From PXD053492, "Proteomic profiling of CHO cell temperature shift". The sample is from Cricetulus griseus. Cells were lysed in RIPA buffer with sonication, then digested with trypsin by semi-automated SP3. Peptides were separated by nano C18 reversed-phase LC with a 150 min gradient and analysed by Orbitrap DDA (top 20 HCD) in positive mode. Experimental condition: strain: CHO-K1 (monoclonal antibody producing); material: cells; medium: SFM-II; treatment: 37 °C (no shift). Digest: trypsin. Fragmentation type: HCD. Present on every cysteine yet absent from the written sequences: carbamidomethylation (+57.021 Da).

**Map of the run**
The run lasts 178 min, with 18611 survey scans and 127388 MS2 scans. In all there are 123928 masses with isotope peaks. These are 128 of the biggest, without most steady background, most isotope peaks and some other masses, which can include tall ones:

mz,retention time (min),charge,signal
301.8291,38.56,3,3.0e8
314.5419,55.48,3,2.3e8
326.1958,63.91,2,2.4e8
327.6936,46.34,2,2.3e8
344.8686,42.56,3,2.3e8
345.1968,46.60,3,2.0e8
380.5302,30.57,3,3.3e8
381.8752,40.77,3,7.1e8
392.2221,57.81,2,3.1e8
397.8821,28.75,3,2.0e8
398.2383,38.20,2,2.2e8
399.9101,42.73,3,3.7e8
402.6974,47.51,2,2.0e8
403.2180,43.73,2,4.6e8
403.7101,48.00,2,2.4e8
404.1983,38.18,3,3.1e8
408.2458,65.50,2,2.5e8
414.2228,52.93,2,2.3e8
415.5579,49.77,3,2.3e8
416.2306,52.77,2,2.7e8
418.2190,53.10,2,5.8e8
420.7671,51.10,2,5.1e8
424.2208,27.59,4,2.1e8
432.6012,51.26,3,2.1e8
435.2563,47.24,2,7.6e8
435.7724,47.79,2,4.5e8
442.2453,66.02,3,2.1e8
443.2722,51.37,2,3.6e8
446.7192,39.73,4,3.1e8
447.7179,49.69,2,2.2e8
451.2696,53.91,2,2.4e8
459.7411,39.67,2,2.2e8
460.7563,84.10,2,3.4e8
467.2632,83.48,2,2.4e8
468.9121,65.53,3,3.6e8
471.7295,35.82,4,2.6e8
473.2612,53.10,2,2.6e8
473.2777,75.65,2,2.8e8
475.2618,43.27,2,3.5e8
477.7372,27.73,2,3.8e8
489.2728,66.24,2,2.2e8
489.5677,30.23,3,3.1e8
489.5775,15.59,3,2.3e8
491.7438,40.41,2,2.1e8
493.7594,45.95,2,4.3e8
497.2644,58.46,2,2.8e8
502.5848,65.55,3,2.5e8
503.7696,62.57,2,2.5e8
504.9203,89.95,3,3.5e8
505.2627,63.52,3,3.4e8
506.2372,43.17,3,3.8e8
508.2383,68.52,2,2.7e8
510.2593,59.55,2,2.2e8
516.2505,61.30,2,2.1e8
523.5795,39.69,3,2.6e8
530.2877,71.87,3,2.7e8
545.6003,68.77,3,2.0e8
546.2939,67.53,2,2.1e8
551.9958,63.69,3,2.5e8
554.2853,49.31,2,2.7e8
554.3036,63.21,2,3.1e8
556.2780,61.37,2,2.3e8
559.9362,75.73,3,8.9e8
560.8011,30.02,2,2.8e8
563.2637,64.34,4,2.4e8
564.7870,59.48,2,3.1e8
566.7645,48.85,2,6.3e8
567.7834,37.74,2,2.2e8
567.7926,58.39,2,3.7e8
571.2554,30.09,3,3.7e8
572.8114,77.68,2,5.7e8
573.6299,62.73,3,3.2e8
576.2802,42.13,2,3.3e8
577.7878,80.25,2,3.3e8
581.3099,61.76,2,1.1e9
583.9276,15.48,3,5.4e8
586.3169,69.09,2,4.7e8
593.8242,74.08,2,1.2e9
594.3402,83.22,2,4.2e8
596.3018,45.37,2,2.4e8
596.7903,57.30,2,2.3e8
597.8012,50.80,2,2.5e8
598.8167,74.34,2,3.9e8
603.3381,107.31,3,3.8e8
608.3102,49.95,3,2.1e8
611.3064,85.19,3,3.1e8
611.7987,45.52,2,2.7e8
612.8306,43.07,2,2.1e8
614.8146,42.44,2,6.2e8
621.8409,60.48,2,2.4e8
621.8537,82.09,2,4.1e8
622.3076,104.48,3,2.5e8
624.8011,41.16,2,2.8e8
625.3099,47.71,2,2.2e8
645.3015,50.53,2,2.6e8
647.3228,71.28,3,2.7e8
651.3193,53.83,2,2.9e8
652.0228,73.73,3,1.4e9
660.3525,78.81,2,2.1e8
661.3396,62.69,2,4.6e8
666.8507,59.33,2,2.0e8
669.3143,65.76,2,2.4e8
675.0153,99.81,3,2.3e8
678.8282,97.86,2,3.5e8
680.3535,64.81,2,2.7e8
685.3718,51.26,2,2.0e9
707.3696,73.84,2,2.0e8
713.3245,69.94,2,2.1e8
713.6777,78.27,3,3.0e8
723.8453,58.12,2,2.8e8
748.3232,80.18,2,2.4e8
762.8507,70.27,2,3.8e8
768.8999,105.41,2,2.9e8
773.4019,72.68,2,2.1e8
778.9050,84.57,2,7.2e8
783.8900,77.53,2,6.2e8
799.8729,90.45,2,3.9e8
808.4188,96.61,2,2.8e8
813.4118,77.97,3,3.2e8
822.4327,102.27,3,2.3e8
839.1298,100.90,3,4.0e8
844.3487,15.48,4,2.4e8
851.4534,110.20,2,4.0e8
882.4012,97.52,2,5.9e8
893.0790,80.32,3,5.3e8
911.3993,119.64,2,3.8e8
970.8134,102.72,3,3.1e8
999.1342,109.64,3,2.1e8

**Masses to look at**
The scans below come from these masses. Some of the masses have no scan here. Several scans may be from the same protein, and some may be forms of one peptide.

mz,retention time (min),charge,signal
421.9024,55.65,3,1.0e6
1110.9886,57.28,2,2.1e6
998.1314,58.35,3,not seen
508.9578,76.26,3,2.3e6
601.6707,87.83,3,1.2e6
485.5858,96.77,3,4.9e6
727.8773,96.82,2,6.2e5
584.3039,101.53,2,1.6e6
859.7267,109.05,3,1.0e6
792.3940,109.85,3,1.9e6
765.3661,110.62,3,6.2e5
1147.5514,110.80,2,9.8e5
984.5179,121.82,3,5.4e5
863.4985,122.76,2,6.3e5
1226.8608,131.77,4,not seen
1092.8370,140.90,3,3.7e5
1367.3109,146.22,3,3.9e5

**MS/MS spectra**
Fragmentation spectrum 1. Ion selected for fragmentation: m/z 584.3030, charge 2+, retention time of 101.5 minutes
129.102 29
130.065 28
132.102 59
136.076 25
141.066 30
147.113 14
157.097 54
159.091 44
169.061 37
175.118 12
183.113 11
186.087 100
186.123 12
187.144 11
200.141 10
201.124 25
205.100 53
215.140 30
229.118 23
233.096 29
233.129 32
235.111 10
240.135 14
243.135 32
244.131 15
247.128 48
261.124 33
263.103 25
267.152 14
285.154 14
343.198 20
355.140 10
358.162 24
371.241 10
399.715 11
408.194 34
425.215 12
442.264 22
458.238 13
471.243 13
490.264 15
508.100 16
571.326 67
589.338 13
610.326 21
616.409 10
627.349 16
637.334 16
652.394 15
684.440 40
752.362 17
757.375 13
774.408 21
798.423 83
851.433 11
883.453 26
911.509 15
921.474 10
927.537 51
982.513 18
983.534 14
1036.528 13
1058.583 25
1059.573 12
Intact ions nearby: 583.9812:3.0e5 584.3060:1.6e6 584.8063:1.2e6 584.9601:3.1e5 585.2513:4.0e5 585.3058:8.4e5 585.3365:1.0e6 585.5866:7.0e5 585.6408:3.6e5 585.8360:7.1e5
Ranked matches:
1. ANVDKVFFDL [near certain, 99%]
From: small monomeric GTPase (Ralb, A0A3L7HKI1)
Fragment matches: 132.102 is y1 +L, 247.128 is y2 +D, 883.453 is y7, 982.513 is y8 +V, 186.087 is b2 +AN, 285.154 is b3 +V, 627.349 is b6 +DKV, 774.408 is b7 +F, 921.474 is b8 +F, 1036.528 is b9 +D, 229.118 is y2-H2O, 169.061 is b2-NH3, 610.326 is b6-NH3, 757.375 is b7-NH3, 343.198 is int. VDK, 442.264 is int. VDKV, 490.264 is int. DKVF

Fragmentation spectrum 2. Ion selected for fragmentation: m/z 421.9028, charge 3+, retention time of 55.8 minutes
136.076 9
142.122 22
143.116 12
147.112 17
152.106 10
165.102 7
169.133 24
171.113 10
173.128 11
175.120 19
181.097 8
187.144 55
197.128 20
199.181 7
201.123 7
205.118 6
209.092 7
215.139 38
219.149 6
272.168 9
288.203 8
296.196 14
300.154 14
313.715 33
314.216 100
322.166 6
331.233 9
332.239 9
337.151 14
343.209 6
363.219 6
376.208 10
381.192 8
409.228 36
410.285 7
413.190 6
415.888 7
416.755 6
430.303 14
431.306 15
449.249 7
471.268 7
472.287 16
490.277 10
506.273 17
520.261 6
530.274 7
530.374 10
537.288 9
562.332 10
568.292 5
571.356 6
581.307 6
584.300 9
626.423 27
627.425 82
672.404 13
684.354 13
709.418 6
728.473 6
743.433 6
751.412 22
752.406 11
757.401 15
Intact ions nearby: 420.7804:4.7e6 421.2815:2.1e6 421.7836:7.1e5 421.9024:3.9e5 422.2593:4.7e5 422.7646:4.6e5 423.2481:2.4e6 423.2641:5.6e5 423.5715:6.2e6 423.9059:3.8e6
Ranked matches:
1. QPQLIFQPHR [likely, 80%]
2. another sequence or form [long shot, 20%]
From: Cell cycle and apoptosis regulator protein 2 isoform X2 (Ccar2, A0A9J7F066), if the peptide is right
Fragment matches: 175.120 is y1 +R, 409.228 is y3 +PH, 205.118 is y3^2+, 537.288 is y4 +Q, 684.354 is y5 +F, 520.261 is y4-NH3, 209.092 is b2-NH3, 337.151 is b3-NH3, 449.249 is b4-H2O, 562.332 is b5-H2O

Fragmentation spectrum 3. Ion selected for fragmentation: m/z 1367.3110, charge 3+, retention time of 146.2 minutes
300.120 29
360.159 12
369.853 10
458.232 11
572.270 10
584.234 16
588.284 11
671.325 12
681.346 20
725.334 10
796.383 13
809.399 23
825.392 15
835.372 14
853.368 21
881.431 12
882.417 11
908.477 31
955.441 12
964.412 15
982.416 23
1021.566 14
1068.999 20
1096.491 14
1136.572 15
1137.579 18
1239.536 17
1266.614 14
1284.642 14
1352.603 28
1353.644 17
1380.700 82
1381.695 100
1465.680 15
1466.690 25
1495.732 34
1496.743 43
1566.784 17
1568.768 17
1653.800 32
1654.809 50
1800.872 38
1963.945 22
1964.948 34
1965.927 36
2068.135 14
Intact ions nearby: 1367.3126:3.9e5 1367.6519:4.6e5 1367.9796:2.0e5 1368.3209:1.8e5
Ranked matches:
1. EQPSDPQAEQELIN[+0.9840]SIEQVYFSADPFDIVQYELEK [toss-up, 50%]
2. EQPSDPQAEQELINSIEQVYFSADPFDIVQYELEK at M+1 [long shot, 35%]
3. another sequence or form [long shot, 15%]
The 1 Da shift has two readings: isotope or deamidation.
From: Coiled-coil domain-containing protein 132 (Vps50, G3GXH9)
Fragment matches for the leading candidate: 681.346 is y5, 809.399 is y6 +Q, 908.477 is y7 +V, 1021.566 is y8 +I, 1136.572 is y9 +D, 1380.700 is y11 +PF, 1495.732 is y12 +D, 1566.784 is y13 +A, 1653.800 is y14 +S, 1800.872 is y15 +F, 1963.945 is y16 +Y, 853.368 is b8, 982.416 is b9 +E, 1239.536 is b11 +QE, 1352.603 is b12 +L, 1465.680 is b13 +I, 1266.614 is y10-NH3, 835.372 is b8-H2O, 964.412 is b9-H2O, 300.120 is int. PSD, 360.159 is int. DPF, 1137.579 is y9 iso1, 1381.695 is y11 iso1, 1466.690 is b13 iso1, 1496.743 is y12 iso1, 1654.809 is y14 iso1, 1964.948 is y16 iso1

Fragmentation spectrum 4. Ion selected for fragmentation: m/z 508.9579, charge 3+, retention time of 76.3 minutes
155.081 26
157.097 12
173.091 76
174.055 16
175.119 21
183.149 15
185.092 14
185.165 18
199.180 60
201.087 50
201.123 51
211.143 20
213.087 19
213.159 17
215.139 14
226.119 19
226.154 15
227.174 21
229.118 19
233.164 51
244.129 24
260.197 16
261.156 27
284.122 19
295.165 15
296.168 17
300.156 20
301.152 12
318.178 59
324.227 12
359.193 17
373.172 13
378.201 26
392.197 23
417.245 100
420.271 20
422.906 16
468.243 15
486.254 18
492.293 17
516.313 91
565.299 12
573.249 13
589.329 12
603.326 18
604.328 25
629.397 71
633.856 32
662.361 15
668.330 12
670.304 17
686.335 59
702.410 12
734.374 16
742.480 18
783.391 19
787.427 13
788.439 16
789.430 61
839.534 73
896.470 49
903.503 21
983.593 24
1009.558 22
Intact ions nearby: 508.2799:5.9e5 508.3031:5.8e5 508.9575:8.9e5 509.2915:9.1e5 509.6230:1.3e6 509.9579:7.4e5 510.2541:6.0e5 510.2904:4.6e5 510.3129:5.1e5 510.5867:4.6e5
Ranked matches:
1. AEEDKIPLLVVGNK [near certain, 99%]
From: small monomeric GTPase (Ralb, A0A3L7HKI1)
Fragment matches: 261.156 is y2 +NK, 318.178 is y3 +G, 417.245 is y4 +V, 516.313 is y5 +V, 629.397 is y6 +L, 742.480 is y7 +L, 839.534 is y8 +P, 420.271 is y8^2+, 201.087 is b2 +AE, 573.249 is b5 +EDK, 686.335 is b6 +I, 783.391 is b7 +P, 392.197 is b7^2+, 896.470 is b8 +L, 1009.558 is b9 +L, 244.129 is y2-NH3, 301.152 is y3-NH3, 668.330 is b6-H2O, 173.091 is a2, 157.097 is int. VG, 183.149 is int. IP-CO, 185.165 is int. LV-CO, 199.180 is int. LL-CO, 211.143 is int. IP, 213.159 is int. LV, 227.174 is int. LL, 324.227 is int. IPL, 373.172 is int. EDK, 486.254 is int. EDKI

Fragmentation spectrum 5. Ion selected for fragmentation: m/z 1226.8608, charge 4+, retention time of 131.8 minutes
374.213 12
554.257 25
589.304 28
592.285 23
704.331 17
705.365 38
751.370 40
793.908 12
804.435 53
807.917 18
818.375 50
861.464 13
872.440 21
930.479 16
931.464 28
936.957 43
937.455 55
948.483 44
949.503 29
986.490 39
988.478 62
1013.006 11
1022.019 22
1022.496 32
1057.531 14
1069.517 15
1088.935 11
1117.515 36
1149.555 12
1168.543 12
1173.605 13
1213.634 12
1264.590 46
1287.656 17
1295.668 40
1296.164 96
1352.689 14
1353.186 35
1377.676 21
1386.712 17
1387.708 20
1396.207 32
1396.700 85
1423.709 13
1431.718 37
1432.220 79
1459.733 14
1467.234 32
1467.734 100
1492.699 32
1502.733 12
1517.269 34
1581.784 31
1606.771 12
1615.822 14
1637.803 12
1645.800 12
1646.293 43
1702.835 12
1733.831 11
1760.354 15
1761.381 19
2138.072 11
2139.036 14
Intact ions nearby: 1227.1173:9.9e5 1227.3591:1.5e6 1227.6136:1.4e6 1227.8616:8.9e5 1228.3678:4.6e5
Ranked matches: no confident match

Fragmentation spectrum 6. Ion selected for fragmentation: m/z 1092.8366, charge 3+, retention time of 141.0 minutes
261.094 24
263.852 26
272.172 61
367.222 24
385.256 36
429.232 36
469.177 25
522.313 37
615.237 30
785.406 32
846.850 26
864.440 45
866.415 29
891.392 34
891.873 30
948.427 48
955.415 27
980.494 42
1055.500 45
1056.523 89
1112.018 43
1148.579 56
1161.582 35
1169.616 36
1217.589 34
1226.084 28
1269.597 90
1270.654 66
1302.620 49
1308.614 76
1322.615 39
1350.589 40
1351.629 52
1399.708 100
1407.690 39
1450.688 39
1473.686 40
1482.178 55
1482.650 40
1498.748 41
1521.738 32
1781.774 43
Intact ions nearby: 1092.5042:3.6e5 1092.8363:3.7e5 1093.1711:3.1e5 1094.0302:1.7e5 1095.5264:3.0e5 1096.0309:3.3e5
Ranked matches: no confident match

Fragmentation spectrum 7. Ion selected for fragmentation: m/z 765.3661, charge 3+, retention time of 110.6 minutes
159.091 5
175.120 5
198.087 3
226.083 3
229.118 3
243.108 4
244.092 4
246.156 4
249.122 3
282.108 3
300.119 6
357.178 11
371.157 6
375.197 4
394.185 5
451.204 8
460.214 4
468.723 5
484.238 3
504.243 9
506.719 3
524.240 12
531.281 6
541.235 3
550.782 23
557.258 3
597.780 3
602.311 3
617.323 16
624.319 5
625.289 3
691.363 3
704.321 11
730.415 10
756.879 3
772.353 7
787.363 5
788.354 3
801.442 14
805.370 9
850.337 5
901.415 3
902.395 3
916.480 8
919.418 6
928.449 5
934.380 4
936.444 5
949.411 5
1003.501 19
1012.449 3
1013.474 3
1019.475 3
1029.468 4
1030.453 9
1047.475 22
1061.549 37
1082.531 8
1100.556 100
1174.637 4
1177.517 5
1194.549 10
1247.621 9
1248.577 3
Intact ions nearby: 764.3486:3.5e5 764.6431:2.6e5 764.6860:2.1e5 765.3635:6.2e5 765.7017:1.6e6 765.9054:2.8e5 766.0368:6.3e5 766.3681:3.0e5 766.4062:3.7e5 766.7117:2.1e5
Ranked matches:
1. LPDGSSFTNQFPSDALLEEAR [near certain, 98%]
From: UBX domain-containing protein 4 (Ubxn4, G3GZQ8)
Fragment matches: 175.120 is y1 +R, 246.156 is y2 +A, 375.197 is y3 +E, 504.243 is y4 +E, 617.323 is y5 +L, 730.415 is y6 +L, 801.442 is y7 +A, 916.480 is y8 +D, 1003.501 is y9 +S, 1100.556 is y10 +P, 550.782 is y10^2+, 1247.621 is y11 +F, 624.319 is y11^2+, 557.258 is b6, 704.321 is b7 +F, 805.370 is b8 +T, 919.418 is b9 +N, 1047.475 is b10 +Q, 1194.549 is b11 +F, 1082.531 is y10-H2O, 787.363 is b8-H2O, 901.415 is b9-H2O, 902.395 is b9-NH3, 1029.468 is b10-H2O, 1030.453 is b10-NH3, 1177.517 is b11-NH3, 1019.475 is a10, 243.108 is int. NQ, 249.122 is int. FT, 282.108 is int. PSD-H2O, 300.119 is int. PSD, 371.157 is int. PSDA, 484.238 is int. PSDAL

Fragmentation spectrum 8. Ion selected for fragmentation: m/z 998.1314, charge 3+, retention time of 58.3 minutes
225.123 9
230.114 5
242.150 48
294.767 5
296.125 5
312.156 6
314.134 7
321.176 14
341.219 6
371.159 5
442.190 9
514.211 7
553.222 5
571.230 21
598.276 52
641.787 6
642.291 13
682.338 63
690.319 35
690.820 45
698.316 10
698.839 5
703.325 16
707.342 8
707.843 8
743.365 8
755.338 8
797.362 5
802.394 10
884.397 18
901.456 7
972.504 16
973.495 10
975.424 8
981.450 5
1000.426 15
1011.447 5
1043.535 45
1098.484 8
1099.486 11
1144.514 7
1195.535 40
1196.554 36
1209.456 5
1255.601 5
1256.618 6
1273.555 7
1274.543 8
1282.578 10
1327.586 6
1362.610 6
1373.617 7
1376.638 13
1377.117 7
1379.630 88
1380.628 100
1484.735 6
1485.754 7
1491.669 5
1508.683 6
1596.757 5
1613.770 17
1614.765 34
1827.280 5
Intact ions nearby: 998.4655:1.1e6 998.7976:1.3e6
Ranked matches:
1. IQVSSEKEAAPDTGAEPSPVDSDPTYSSK [near certain, 99%]
From: Cell cycle and apoptosis regulator protein 2 isoform X2 (Ccar2, A0A9J7F066)
Fragment matches: 321.176 is y3 +SSK, 682.338 is y6 +PTY, 797.362 is y7 +D, 884.397 is y8 +S, 1098.484 is y10 +VD, 1195.535 is y11 +P, 598.276 is y11^2+, 1282.578 is y12 +S, 641.787 is y12^2+, 1379.630 is y13 +P, 690.319 is y13^2+, 1508.683 is y14 +E, 975.424 is y19^2+, 242.150 is b2 +IQ, 341.219 is b3 +V, 901.456 is b8, 972.504 is b9 +A, 1043.535 is b10 +A, 1255.601 is b12 +PD, 707.342 is b14^2+ +TG, 1484.735 is b15 +A, 1613.770 is b16 +E, 1362.610 is y13-NH3, 1491.669 is y14-NH3, 1274.543 is y25-NH3^2+, 225.123 is b2-NH3, 698.839 is b14-NH3^2+, 1596.757 is b16-NH3, 1327.586 is b26-H2O^2+, 230.114 is int. TGA, 296.125 is int. PDT-H2O, 312.156 is int. PVD, 314.134 is int. PDT, 442.190 is int. PDTGA, 514.211 is int. PVDSD, 571.230 is int. PDTGAE, 690.820 is y13^2+ iso1, 707.843 is b14^2+ iso1, 1099.486 is y10 iso1, 1380.628 is y13 iso1

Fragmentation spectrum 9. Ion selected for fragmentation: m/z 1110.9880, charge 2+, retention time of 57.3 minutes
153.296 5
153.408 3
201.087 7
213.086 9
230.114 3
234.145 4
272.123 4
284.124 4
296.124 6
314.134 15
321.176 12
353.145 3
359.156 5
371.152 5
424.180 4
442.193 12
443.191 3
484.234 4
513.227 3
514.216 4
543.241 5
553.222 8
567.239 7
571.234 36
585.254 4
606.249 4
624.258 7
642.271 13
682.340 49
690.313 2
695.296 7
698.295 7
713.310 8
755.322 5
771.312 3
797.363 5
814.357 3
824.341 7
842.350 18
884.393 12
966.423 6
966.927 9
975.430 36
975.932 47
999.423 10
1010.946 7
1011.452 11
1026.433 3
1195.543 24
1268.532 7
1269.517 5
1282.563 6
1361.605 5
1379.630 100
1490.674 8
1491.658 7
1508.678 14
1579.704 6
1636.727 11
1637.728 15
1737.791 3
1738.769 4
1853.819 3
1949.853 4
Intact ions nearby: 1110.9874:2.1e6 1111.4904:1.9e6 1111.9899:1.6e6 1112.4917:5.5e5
Compared with scan 8, this peptide measures about 771.41 Da lighter. Recurring here: scan 8's y7, y8, y11, y12, y13, y13^2+, y14 and y19^2+. Moved by the same mass: that scan's b9 to 201.087 (b2 here), b10 to 272.123 (b3 here), b15 to 713.310 (b8 here), b16 to 842.350 (b9 here).
Ranked matches:
1. EAAPDTGAEPSPVDSDPTYSSK [near certain, 99%]
From: Cell cycle and apoptosis regulator protein 2 isoform X2 (Ccar2, A0A9J7F066)
Fragment matches: 234.145 is y2 +SK, 321.176 is y3 +S, 484.234 is y4 +Y, 682.340 is y6 +PT, 797.363 is y7 +D, 884.393 is y8 +S, 999.423 is y9 +D, 1195.543 is y11 +PV, 1282.563 is y12 +S, 1379.630 is y13 +P, 690.313 is y13^2+, 1508.678 is y14 +E, 1579.704 is y15 +A, 1737.791 is y17 +TG, 1949.853 is y19 +PD, 975.430 is y19^2+, 1010.946 is y20^2+ +A, 201.087 is b2 +EA, 272.123 is b3 +A, 585.254 is b6 +PDT, 642.271 is b7 +G, 713.310 is b8 +A, 842.350 is b9 +E, 1026.433 is b11 +PS, 1361.605 is y13-H2O, 1490.674 is y14-H2O, 1491.658 is y14-NH3, 966.423 is y19-H2O^2+, 966.927 is y19-NH3^2+, 567.239 is b6-H2O, 624.258 is b7-H2O, 695.296 is b8-H2O, 824.341 is b9-H2O, 814.357 is a9, 213.086 is int. PD, 230.114 is int. TGA, 284.124 is int. APD, 296.124 is int. PDT-H2O, 314.134 is int. PDT, 359.156 is int. TGAE, 371.152 is int. PDTG, 442.193 is int. PDTGA, 514.216 is int. PVDSD, 571.234 is int. PDTGAE, 975.932 is y19^2+ iso1, 1011.452 is y20^2+ iso1

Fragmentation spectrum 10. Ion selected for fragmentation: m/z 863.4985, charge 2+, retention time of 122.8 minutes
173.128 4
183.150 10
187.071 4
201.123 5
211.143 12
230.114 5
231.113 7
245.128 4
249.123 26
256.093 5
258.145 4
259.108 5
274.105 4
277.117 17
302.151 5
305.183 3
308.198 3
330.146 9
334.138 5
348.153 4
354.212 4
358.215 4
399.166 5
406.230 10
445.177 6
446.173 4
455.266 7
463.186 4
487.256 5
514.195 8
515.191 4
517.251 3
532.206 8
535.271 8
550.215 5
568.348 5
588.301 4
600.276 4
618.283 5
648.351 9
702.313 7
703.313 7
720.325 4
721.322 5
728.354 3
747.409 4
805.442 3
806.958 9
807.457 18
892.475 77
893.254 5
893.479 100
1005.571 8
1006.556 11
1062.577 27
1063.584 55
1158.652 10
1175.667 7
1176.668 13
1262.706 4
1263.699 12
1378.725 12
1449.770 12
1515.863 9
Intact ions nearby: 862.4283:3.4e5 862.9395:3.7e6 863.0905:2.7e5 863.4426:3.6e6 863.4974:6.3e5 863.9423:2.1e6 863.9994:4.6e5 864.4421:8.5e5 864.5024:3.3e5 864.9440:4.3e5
Ranked matches:
1. IPPLFPQKPLSLFQT [toss-up, 40%]
2. another sequence or form [toss-up, 60%]
From: Cell cycle and apoptosis regulator protein 2 isoform X2 (Ccar2, A0A9J7F066), if the peptide is right
Fragment matches: 805.442 is y7, 1158.652 is y10 +PQK, 1515.863 is y13 +PLF, 806.958 is y14^2+ +P, 211.143 is b2 +IP, 308.198 is b3 +P, 568.348 is b5 +LF, 230.114 is y2-H2O, 183.150 is a2

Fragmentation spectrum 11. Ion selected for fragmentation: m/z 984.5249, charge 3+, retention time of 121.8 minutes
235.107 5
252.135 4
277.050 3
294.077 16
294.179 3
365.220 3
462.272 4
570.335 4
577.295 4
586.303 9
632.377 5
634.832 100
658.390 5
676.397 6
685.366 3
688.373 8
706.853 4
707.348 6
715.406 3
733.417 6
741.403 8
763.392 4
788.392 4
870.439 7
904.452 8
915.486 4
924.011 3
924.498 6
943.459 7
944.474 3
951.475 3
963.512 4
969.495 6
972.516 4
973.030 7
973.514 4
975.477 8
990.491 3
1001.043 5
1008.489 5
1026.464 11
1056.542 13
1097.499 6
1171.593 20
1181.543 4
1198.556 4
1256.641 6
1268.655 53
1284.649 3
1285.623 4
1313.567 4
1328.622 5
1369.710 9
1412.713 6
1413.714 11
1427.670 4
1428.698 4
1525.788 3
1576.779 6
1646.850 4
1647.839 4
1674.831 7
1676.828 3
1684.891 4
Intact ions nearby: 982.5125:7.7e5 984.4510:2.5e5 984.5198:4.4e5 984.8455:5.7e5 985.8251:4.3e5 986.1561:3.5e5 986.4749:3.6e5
Ranked matches:
1. FSGSASTSLLGPPPGLLTPPVATDLSQNAR [very likely, 90%]
From: Cell cycle and apoptosis regulator protein 2 isoform X2 (Ccar2, A0A9J7F066)
Fragment matches: 688.373 is y6, 904.452 is y8 +TD, 975.477 is y9 +A, 1171.593 is y11 +PV, 586.303 is y11^2+, 1268.655 is y12 +P, 634.832 is y12^2+, 1369.710 is y13 +T, 685.366 is y13^2+, 924.011 is y18^2+, 972.516 is y19^2+ +P, 1001.043 is y20^2+ +G, 235.107 is b2 +FS, 951.475 is b10, 1008.489 is b11 +G, 1056.542 is y10-H2O, 577.295 is y11-H2O^2+, 915.486 is y18-NH3^2+, 963.512 is y19-H2O^2+, 990.491 is b11-H2O, 252.135 is int. GPP, 294.179 is int. PPV, 365.220 is int. LGPP, 462.272 is int. PPPGL

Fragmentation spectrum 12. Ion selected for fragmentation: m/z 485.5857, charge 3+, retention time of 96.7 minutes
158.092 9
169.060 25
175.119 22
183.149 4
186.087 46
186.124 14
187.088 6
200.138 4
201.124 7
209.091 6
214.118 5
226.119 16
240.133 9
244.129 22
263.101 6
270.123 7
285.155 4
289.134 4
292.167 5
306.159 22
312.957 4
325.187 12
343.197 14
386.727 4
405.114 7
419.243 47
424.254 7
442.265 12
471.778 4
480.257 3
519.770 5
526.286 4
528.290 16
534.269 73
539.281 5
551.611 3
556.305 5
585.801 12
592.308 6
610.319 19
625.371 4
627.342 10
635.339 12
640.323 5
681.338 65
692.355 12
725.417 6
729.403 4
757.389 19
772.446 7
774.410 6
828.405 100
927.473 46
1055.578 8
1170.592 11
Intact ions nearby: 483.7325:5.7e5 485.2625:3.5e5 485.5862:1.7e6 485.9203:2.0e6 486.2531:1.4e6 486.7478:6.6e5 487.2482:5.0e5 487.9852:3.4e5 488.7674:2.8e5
Relative to scan 1, the neutral mass is about 287.14 Da heavier. Shared peaks include that scan's b2, b3, b6 and b7. Shifted by that mass: scan 1's y1 to 419.243 (y3 here), y2 to 534.269 (y4 here), y7 to 1170.592 (y9 here).
Ranked matches:
1. ANVDKVFFDLMR [near certain, 99%]
From: small monomeric GTPase (Ralb, A0A3L7HKI1)
Fragment matches: 175.119 is y1 +R, 306.159 is y2 +M, 419.243 is y3 +L, 534.269 is y4 +D, 681.338 is y5 +F, 828.405 is y6 +F, 927.473 is y7 +V, 1055.578 is y8 +K, 528.290 is y8^2+, 1170.592 is y9 +D, 585.801 is y9^2+, 635.339 is y10^2+ +V, 692.355 is y11^2+ +N, 186.087 is b2 +AN, 285.155 is b3 +V, 627.342 is b6 +DKV, 774.410 is b7 +F, 289.134 is y2-NH3, 519.770 is y8-NH3^2+, 169.060 is b2-NH3, 610.319 is b6-NH3, 757.389 is b7-NH3, 158.092 is a2, 186.124 is int. NV-CO, 214.118 is int. NV, 244.129 is int. DK, 263.101 is int. FD, 343.197 is int. VDK, 442.265 is int. VDKV

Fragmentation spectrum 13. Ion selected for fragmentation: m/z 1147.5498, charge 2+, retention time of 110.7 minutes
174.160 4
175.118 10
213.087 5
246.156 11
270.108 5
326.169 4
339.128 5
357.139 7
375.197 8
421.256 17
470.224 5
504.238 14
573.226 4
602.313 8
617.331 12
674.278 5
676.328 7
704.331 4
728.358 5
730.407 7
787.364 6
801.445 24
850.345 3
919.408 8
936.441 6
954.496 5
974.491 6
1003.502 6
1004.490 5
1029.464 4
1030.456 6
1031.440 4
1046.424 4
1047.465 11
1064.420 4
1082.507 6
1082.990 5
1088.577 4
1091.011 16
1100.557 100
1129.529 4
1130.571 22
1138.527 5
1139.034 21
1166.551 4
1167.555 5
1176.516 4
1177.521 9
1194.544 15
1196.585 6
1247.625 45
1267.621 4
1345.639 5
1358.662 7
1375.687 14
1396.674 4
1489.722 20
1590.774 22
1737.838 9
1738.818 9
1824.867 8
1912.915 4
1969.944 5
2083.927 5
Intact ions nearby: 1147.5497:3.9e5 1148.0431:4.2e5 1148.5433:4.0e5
Same neutral mass as scan 7, in a different charge state and at about the same time. The peaks in common include that scan's y3, y4, y5, y6, y7, y9, y10 and y11.
Ranked matches:
1. LPDGSSFTNQFPSDALLEEAR [near certain, 99%]
From: UBX domain-containing protein 4 (Ubxn4, G3GZQ8)
Fragment matches: 175.118 is y1 +R, 246.156 is y2 +A, 375.197 is y3 +E, 504.238 is y4 +E, 617.331 is y5 +L, 730.407 is y6 +L, 801.445 is y7 +A, 1003.502 is y9 +SD, 1100.557 is y10 +P, 1247.625 is y11 +F, 1375.687 is y12 +Q, 1489.722 is y13 +N, 1590.774 is y14 +T, 1737.838 is y15 +F, 1824.867 is y16 +S, 2083.927 is y19 +DGS, 1091.011 is y20^2+ +P, 326.169 is b3 +LPD, 470.224 is b5 +GS, 704.331 is b7 +SF, 919.408 is b9 +TN, 1047.465 is b10 +Q, 1194.544 is b11 +F, 1358.662 is y12-NH3, 787.364 is b8-H2O, 1029.464 is b10-H2O, 1030.456 is b10-NH3, 1176.516 is b11-H2O, 1177.521 is b11-NH3, 676.328 is a7, 1166.551 is a11, 1138.527 is parent-H2O^2+, 1139.034 is parent-NH3^2+, 213.087 is int. PD, 270.108 is int. PDG, 357.139 is int. PDGS, 1167.555 is a11 iso1

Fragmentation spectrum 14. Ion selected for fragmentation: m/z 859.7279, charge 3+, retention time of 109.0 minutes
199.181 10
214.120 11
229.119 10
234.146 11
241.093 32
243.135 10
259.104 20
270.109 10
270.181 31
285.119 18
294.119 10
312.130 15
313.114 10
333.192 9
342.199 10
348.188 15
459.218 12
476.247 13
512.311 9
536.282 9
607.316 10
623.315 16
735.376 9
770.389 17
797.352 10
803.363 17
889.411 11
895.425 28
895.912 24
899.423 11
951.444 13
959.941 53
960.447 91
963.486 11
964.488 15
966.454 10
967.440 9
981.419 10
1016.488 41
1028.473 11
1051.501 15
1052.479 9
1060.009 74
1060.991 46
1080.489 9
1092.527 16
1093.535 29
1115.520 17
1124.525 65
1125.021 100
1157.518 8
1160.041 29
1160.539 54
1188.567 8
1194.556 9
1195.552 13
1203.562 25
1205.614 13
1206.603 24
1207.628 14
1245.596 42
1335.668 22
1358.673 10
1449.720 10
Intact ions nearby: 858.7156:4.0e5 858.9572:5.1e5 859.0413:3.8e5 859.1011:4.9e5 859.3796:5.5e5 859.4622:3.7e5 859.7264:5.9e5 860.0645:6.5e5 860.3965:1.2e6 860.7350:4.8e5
Ranked matches:
1. GNSAESIEAIREYEEEFFQNSK [near certain, 99%]
From: Dynamin-like GTPase OPA1, mitochondrial (Opa1, A0A9J7FY79)
Fragment matches: 234.146 is y2 +SK, 348.188 is y3 +N, 476.247 is y4 +Q, 623.315 is y5 +F, 770.389 is y6 +F, 899.423 is y7 +E, 1028.473 is y8 +E, 1157.518 is y9 +E, 803.363 is y12^2+ +REY, 895.425 is y14^2+ +AI, 959.941 is y15^2+ +E, 1016.488 is y16^2+ +I, 1060.009 is y17^2+ +S, 1124.525 is y18^2+ +E, 1160.041 is y19^2+ +A, 1203.562 is y20^2+ +S, 259.104 is b3 +GNS, 459.218 is y4-NH3, 951.444 is y15-NH3^2+, 1051.501 is y17-NH3^2+, 1194.556 is y20-H2O^2+, 241.093 is b3-H2O, 312.130 is b4-H2O, 313.114 is b4-NH3, 243.135 is int. IE, 960.447 is y15^2+ iso1, 1125.021 is y18^2+ iso1, 1160.539 is y19^2+ iso1
Probably mixed in: GVLLEIEDLQANQFK (2+, m/z 858.96): 270.181 is b3, 512.311 is b5, 536.282 is y4, 735.376 is y6, 963.486 is y8, 1092.527 is y9, 1205.614 is y10

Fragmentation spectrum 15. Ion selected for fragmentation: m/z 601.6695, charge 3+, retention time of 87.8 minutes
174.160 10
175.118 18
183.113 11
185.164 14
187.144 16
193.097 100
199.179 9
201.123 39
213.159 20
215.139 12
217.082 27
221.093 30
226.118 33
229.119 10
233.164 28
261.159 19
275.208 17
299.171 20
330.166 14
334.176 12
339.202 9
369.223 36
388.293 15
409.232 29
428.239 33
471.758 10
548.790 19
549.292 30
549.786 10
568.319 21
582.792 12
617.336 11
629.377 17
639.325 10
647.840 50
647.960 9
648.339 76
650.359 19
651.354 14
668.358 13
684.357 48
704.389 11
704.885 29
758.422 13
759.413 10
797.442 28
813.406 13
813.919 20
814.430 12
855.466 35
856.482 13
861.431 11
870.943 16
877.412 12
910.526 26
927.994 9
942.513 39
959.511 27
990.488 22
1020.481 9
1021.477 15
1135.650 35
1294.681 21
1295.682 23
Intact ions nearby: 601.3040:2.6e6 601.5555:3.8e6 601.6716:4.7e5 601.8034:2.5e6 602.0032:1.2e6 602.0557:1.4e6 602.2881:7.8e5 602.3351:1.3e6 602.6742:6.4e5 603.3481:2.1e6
Ranked matches:
1. QGILGAQPQLIFQPHR [very likely, 90%]
From: Cell cycle and apoptosis regulator protein 2 isoform X2 (Ccar2, A0A9J7F066)
Fragment matches: 175.118 is y1 +R, 409.232 is y3 +PH, 684.357 is y5 +FQ, 797.442 is y6 +I, 910.526 is y7 +L, 1135.650 is y9 +PQ, 568.319 is y9^2+, 299.171 is b3 +QGI, 650.359 is b7-H2O, 651.354 is b7-NH3
Probably mixed in: GYLTDLNSMIPTHGGDINDIKK (4+, m/z 601.30): 221.093 is b2, 275.208 is y2, 334.176 is b3, 388.293 is y3, 959.511 is y9, 1294.681 is y12

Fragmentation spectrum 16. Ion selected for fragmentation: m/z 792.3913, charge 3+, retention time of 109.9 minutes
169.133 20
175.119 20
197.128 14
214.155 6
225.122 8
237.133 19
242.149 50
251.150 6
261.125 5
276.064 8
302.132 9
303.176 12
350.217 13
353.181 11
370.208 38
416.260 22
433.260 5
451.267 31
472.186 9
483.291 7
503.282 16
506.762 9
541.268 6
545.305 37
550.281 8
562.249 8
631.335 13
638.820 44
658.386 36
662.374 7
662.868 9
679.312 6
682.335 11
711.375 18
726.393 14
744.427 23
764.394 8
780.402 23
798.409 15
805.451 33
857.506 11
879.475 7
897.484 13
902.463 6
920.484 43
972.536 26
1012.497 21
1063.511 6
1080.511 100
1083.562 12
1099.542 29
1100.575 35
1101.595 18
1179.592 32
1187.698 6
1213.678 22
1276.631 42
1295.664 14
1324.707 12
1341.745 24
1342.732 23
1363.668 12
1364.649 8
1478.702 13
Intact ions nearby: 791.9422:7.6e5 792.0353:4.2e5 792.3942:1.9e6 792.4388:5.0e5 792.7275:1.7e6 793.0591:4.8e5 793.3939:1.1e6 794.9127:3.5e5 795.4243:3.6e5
Ranked matches:
1. VHLTPYSVDSPVCDFLELQR [near certain, 99%]
From: Cell cycle and apoptosis regulator protein 2 isoform X2 (Ccar2, A0A9J7F066)
Fragment matches: 175.119 is y1 +R, 303.176 is y2 +Q, 416.260 is y3 +L, 545.305 is y4 +E, 658.386 is y5 +L, 805.451 is y6 +F, 920.484 is y7 +D, 1080.511 is y8 +C, 1179.592 is y9 +V, 1276.631 is y10 +P, 638.820 is y10^2+, 1363.668 is y11 +S, 682.335 is y11^2+, 1478.702 is y12 +D, 237.133 is b2 +VH, 350.217 is b3 +L, 451.267 is b4 +T, 711.375 is b6 +PY, 798.409 is b7 +S, 897.484 is b8 +V, 1012.497 is b9 +D, 506.762 is b9^2+, 1099.542 is b10 +S, 550.281 is b10^2+, 1295.664 is b12 +PV, 902.463 is y7-H2O, 433.260 is b4-H2O, 780.402 is b7-H2O, 879.475 is b8-H2O, 541.268 is b10-H2O^2+, 169.133 is int. PV-CO, 197.128 is int. PV, 251.150 is int. HL, 261.125 is int. PY, 276.064 is int. CD, 302.132 is int. SVD, 472.186 is int. PVCD, 562.249 is int. PYSVD
Probably mixed in: IQQLQDILQDLQK (2+, m/z 791.94): 242.149 is b2, 370.208 is b3, 483.291 is b4, 503.282 is y4, 744.427 is y6, 857.506 is y7, 972.536 is y8, 1213.678 is y10

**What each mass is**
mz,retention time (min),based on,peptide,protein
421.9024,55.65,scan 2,QPQLIFQPHR (uncertain),"Ccar2, if the peptide is right"
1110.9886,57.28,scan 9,EAAPDTGAEPSPVDSDPTYSSK,Ccar2
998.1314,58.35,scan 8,IQVSSEKEAAPDTGAEPSPVDSDPTYSSK,Ccar2
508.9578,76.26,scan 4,AEEDKIPLLVVGNK,Ralb
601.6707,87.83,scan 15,QGILGAQPQLIFQPHR,Ccar2
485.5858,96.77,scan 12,ANVDKVFFDLMR,Ralb
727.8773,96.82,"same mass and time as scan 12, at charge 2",ANVDKVFFDLMR,Ralb
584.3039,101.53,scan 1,ANVDKVFFDL,Ralb
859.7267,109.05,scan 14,GNSAESIEAIREYEEEFFQNSK,Opa1
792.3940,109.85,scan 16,VHLTPYSVDSPVCDFLELQR,Ccar2
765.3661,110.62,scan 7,LPDGSSFTNQFPSDALLEEAR,Ubxn4
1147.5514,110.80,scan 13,LPDGSSFTNQFPSDALLEEAR,Ubxn4
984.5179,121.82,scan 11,FSGSASTSLLGPPPGLLTPPVATDLSQNAR,Ccar2
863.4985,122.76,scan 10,IPPLFPQKPLSLFQT (only a guess),"Ccar2, if the peptide is right"
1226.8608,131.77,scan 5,unknown,-
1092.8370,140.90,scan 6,unknown,-
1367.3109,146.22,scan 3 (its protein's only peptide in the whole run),EQPSDPQAEQELIN[+0.9840]SIEQVYFSADPFDIVQYELEK (uncertain),Vps50 (rests on one peptide)

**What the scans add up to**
- Scans 1, 4 and 12: 3 peptides of small monomeric GTPase (Ralb, A0A3L7HKI1). These scans cover residues 116-129 and 163-174 of its 206 residues.
- Scans 8, 9, 11, 15 and 16: 5 peptides of Cell cycle and apoptosis regulator protein 2 isoform X2 (Ccar2, A0A9J7F066). These scans cover residues 62-91, 183-198, 270-289 and 325-353 of its 960 residues. Scans 2 and 10 may belong here too.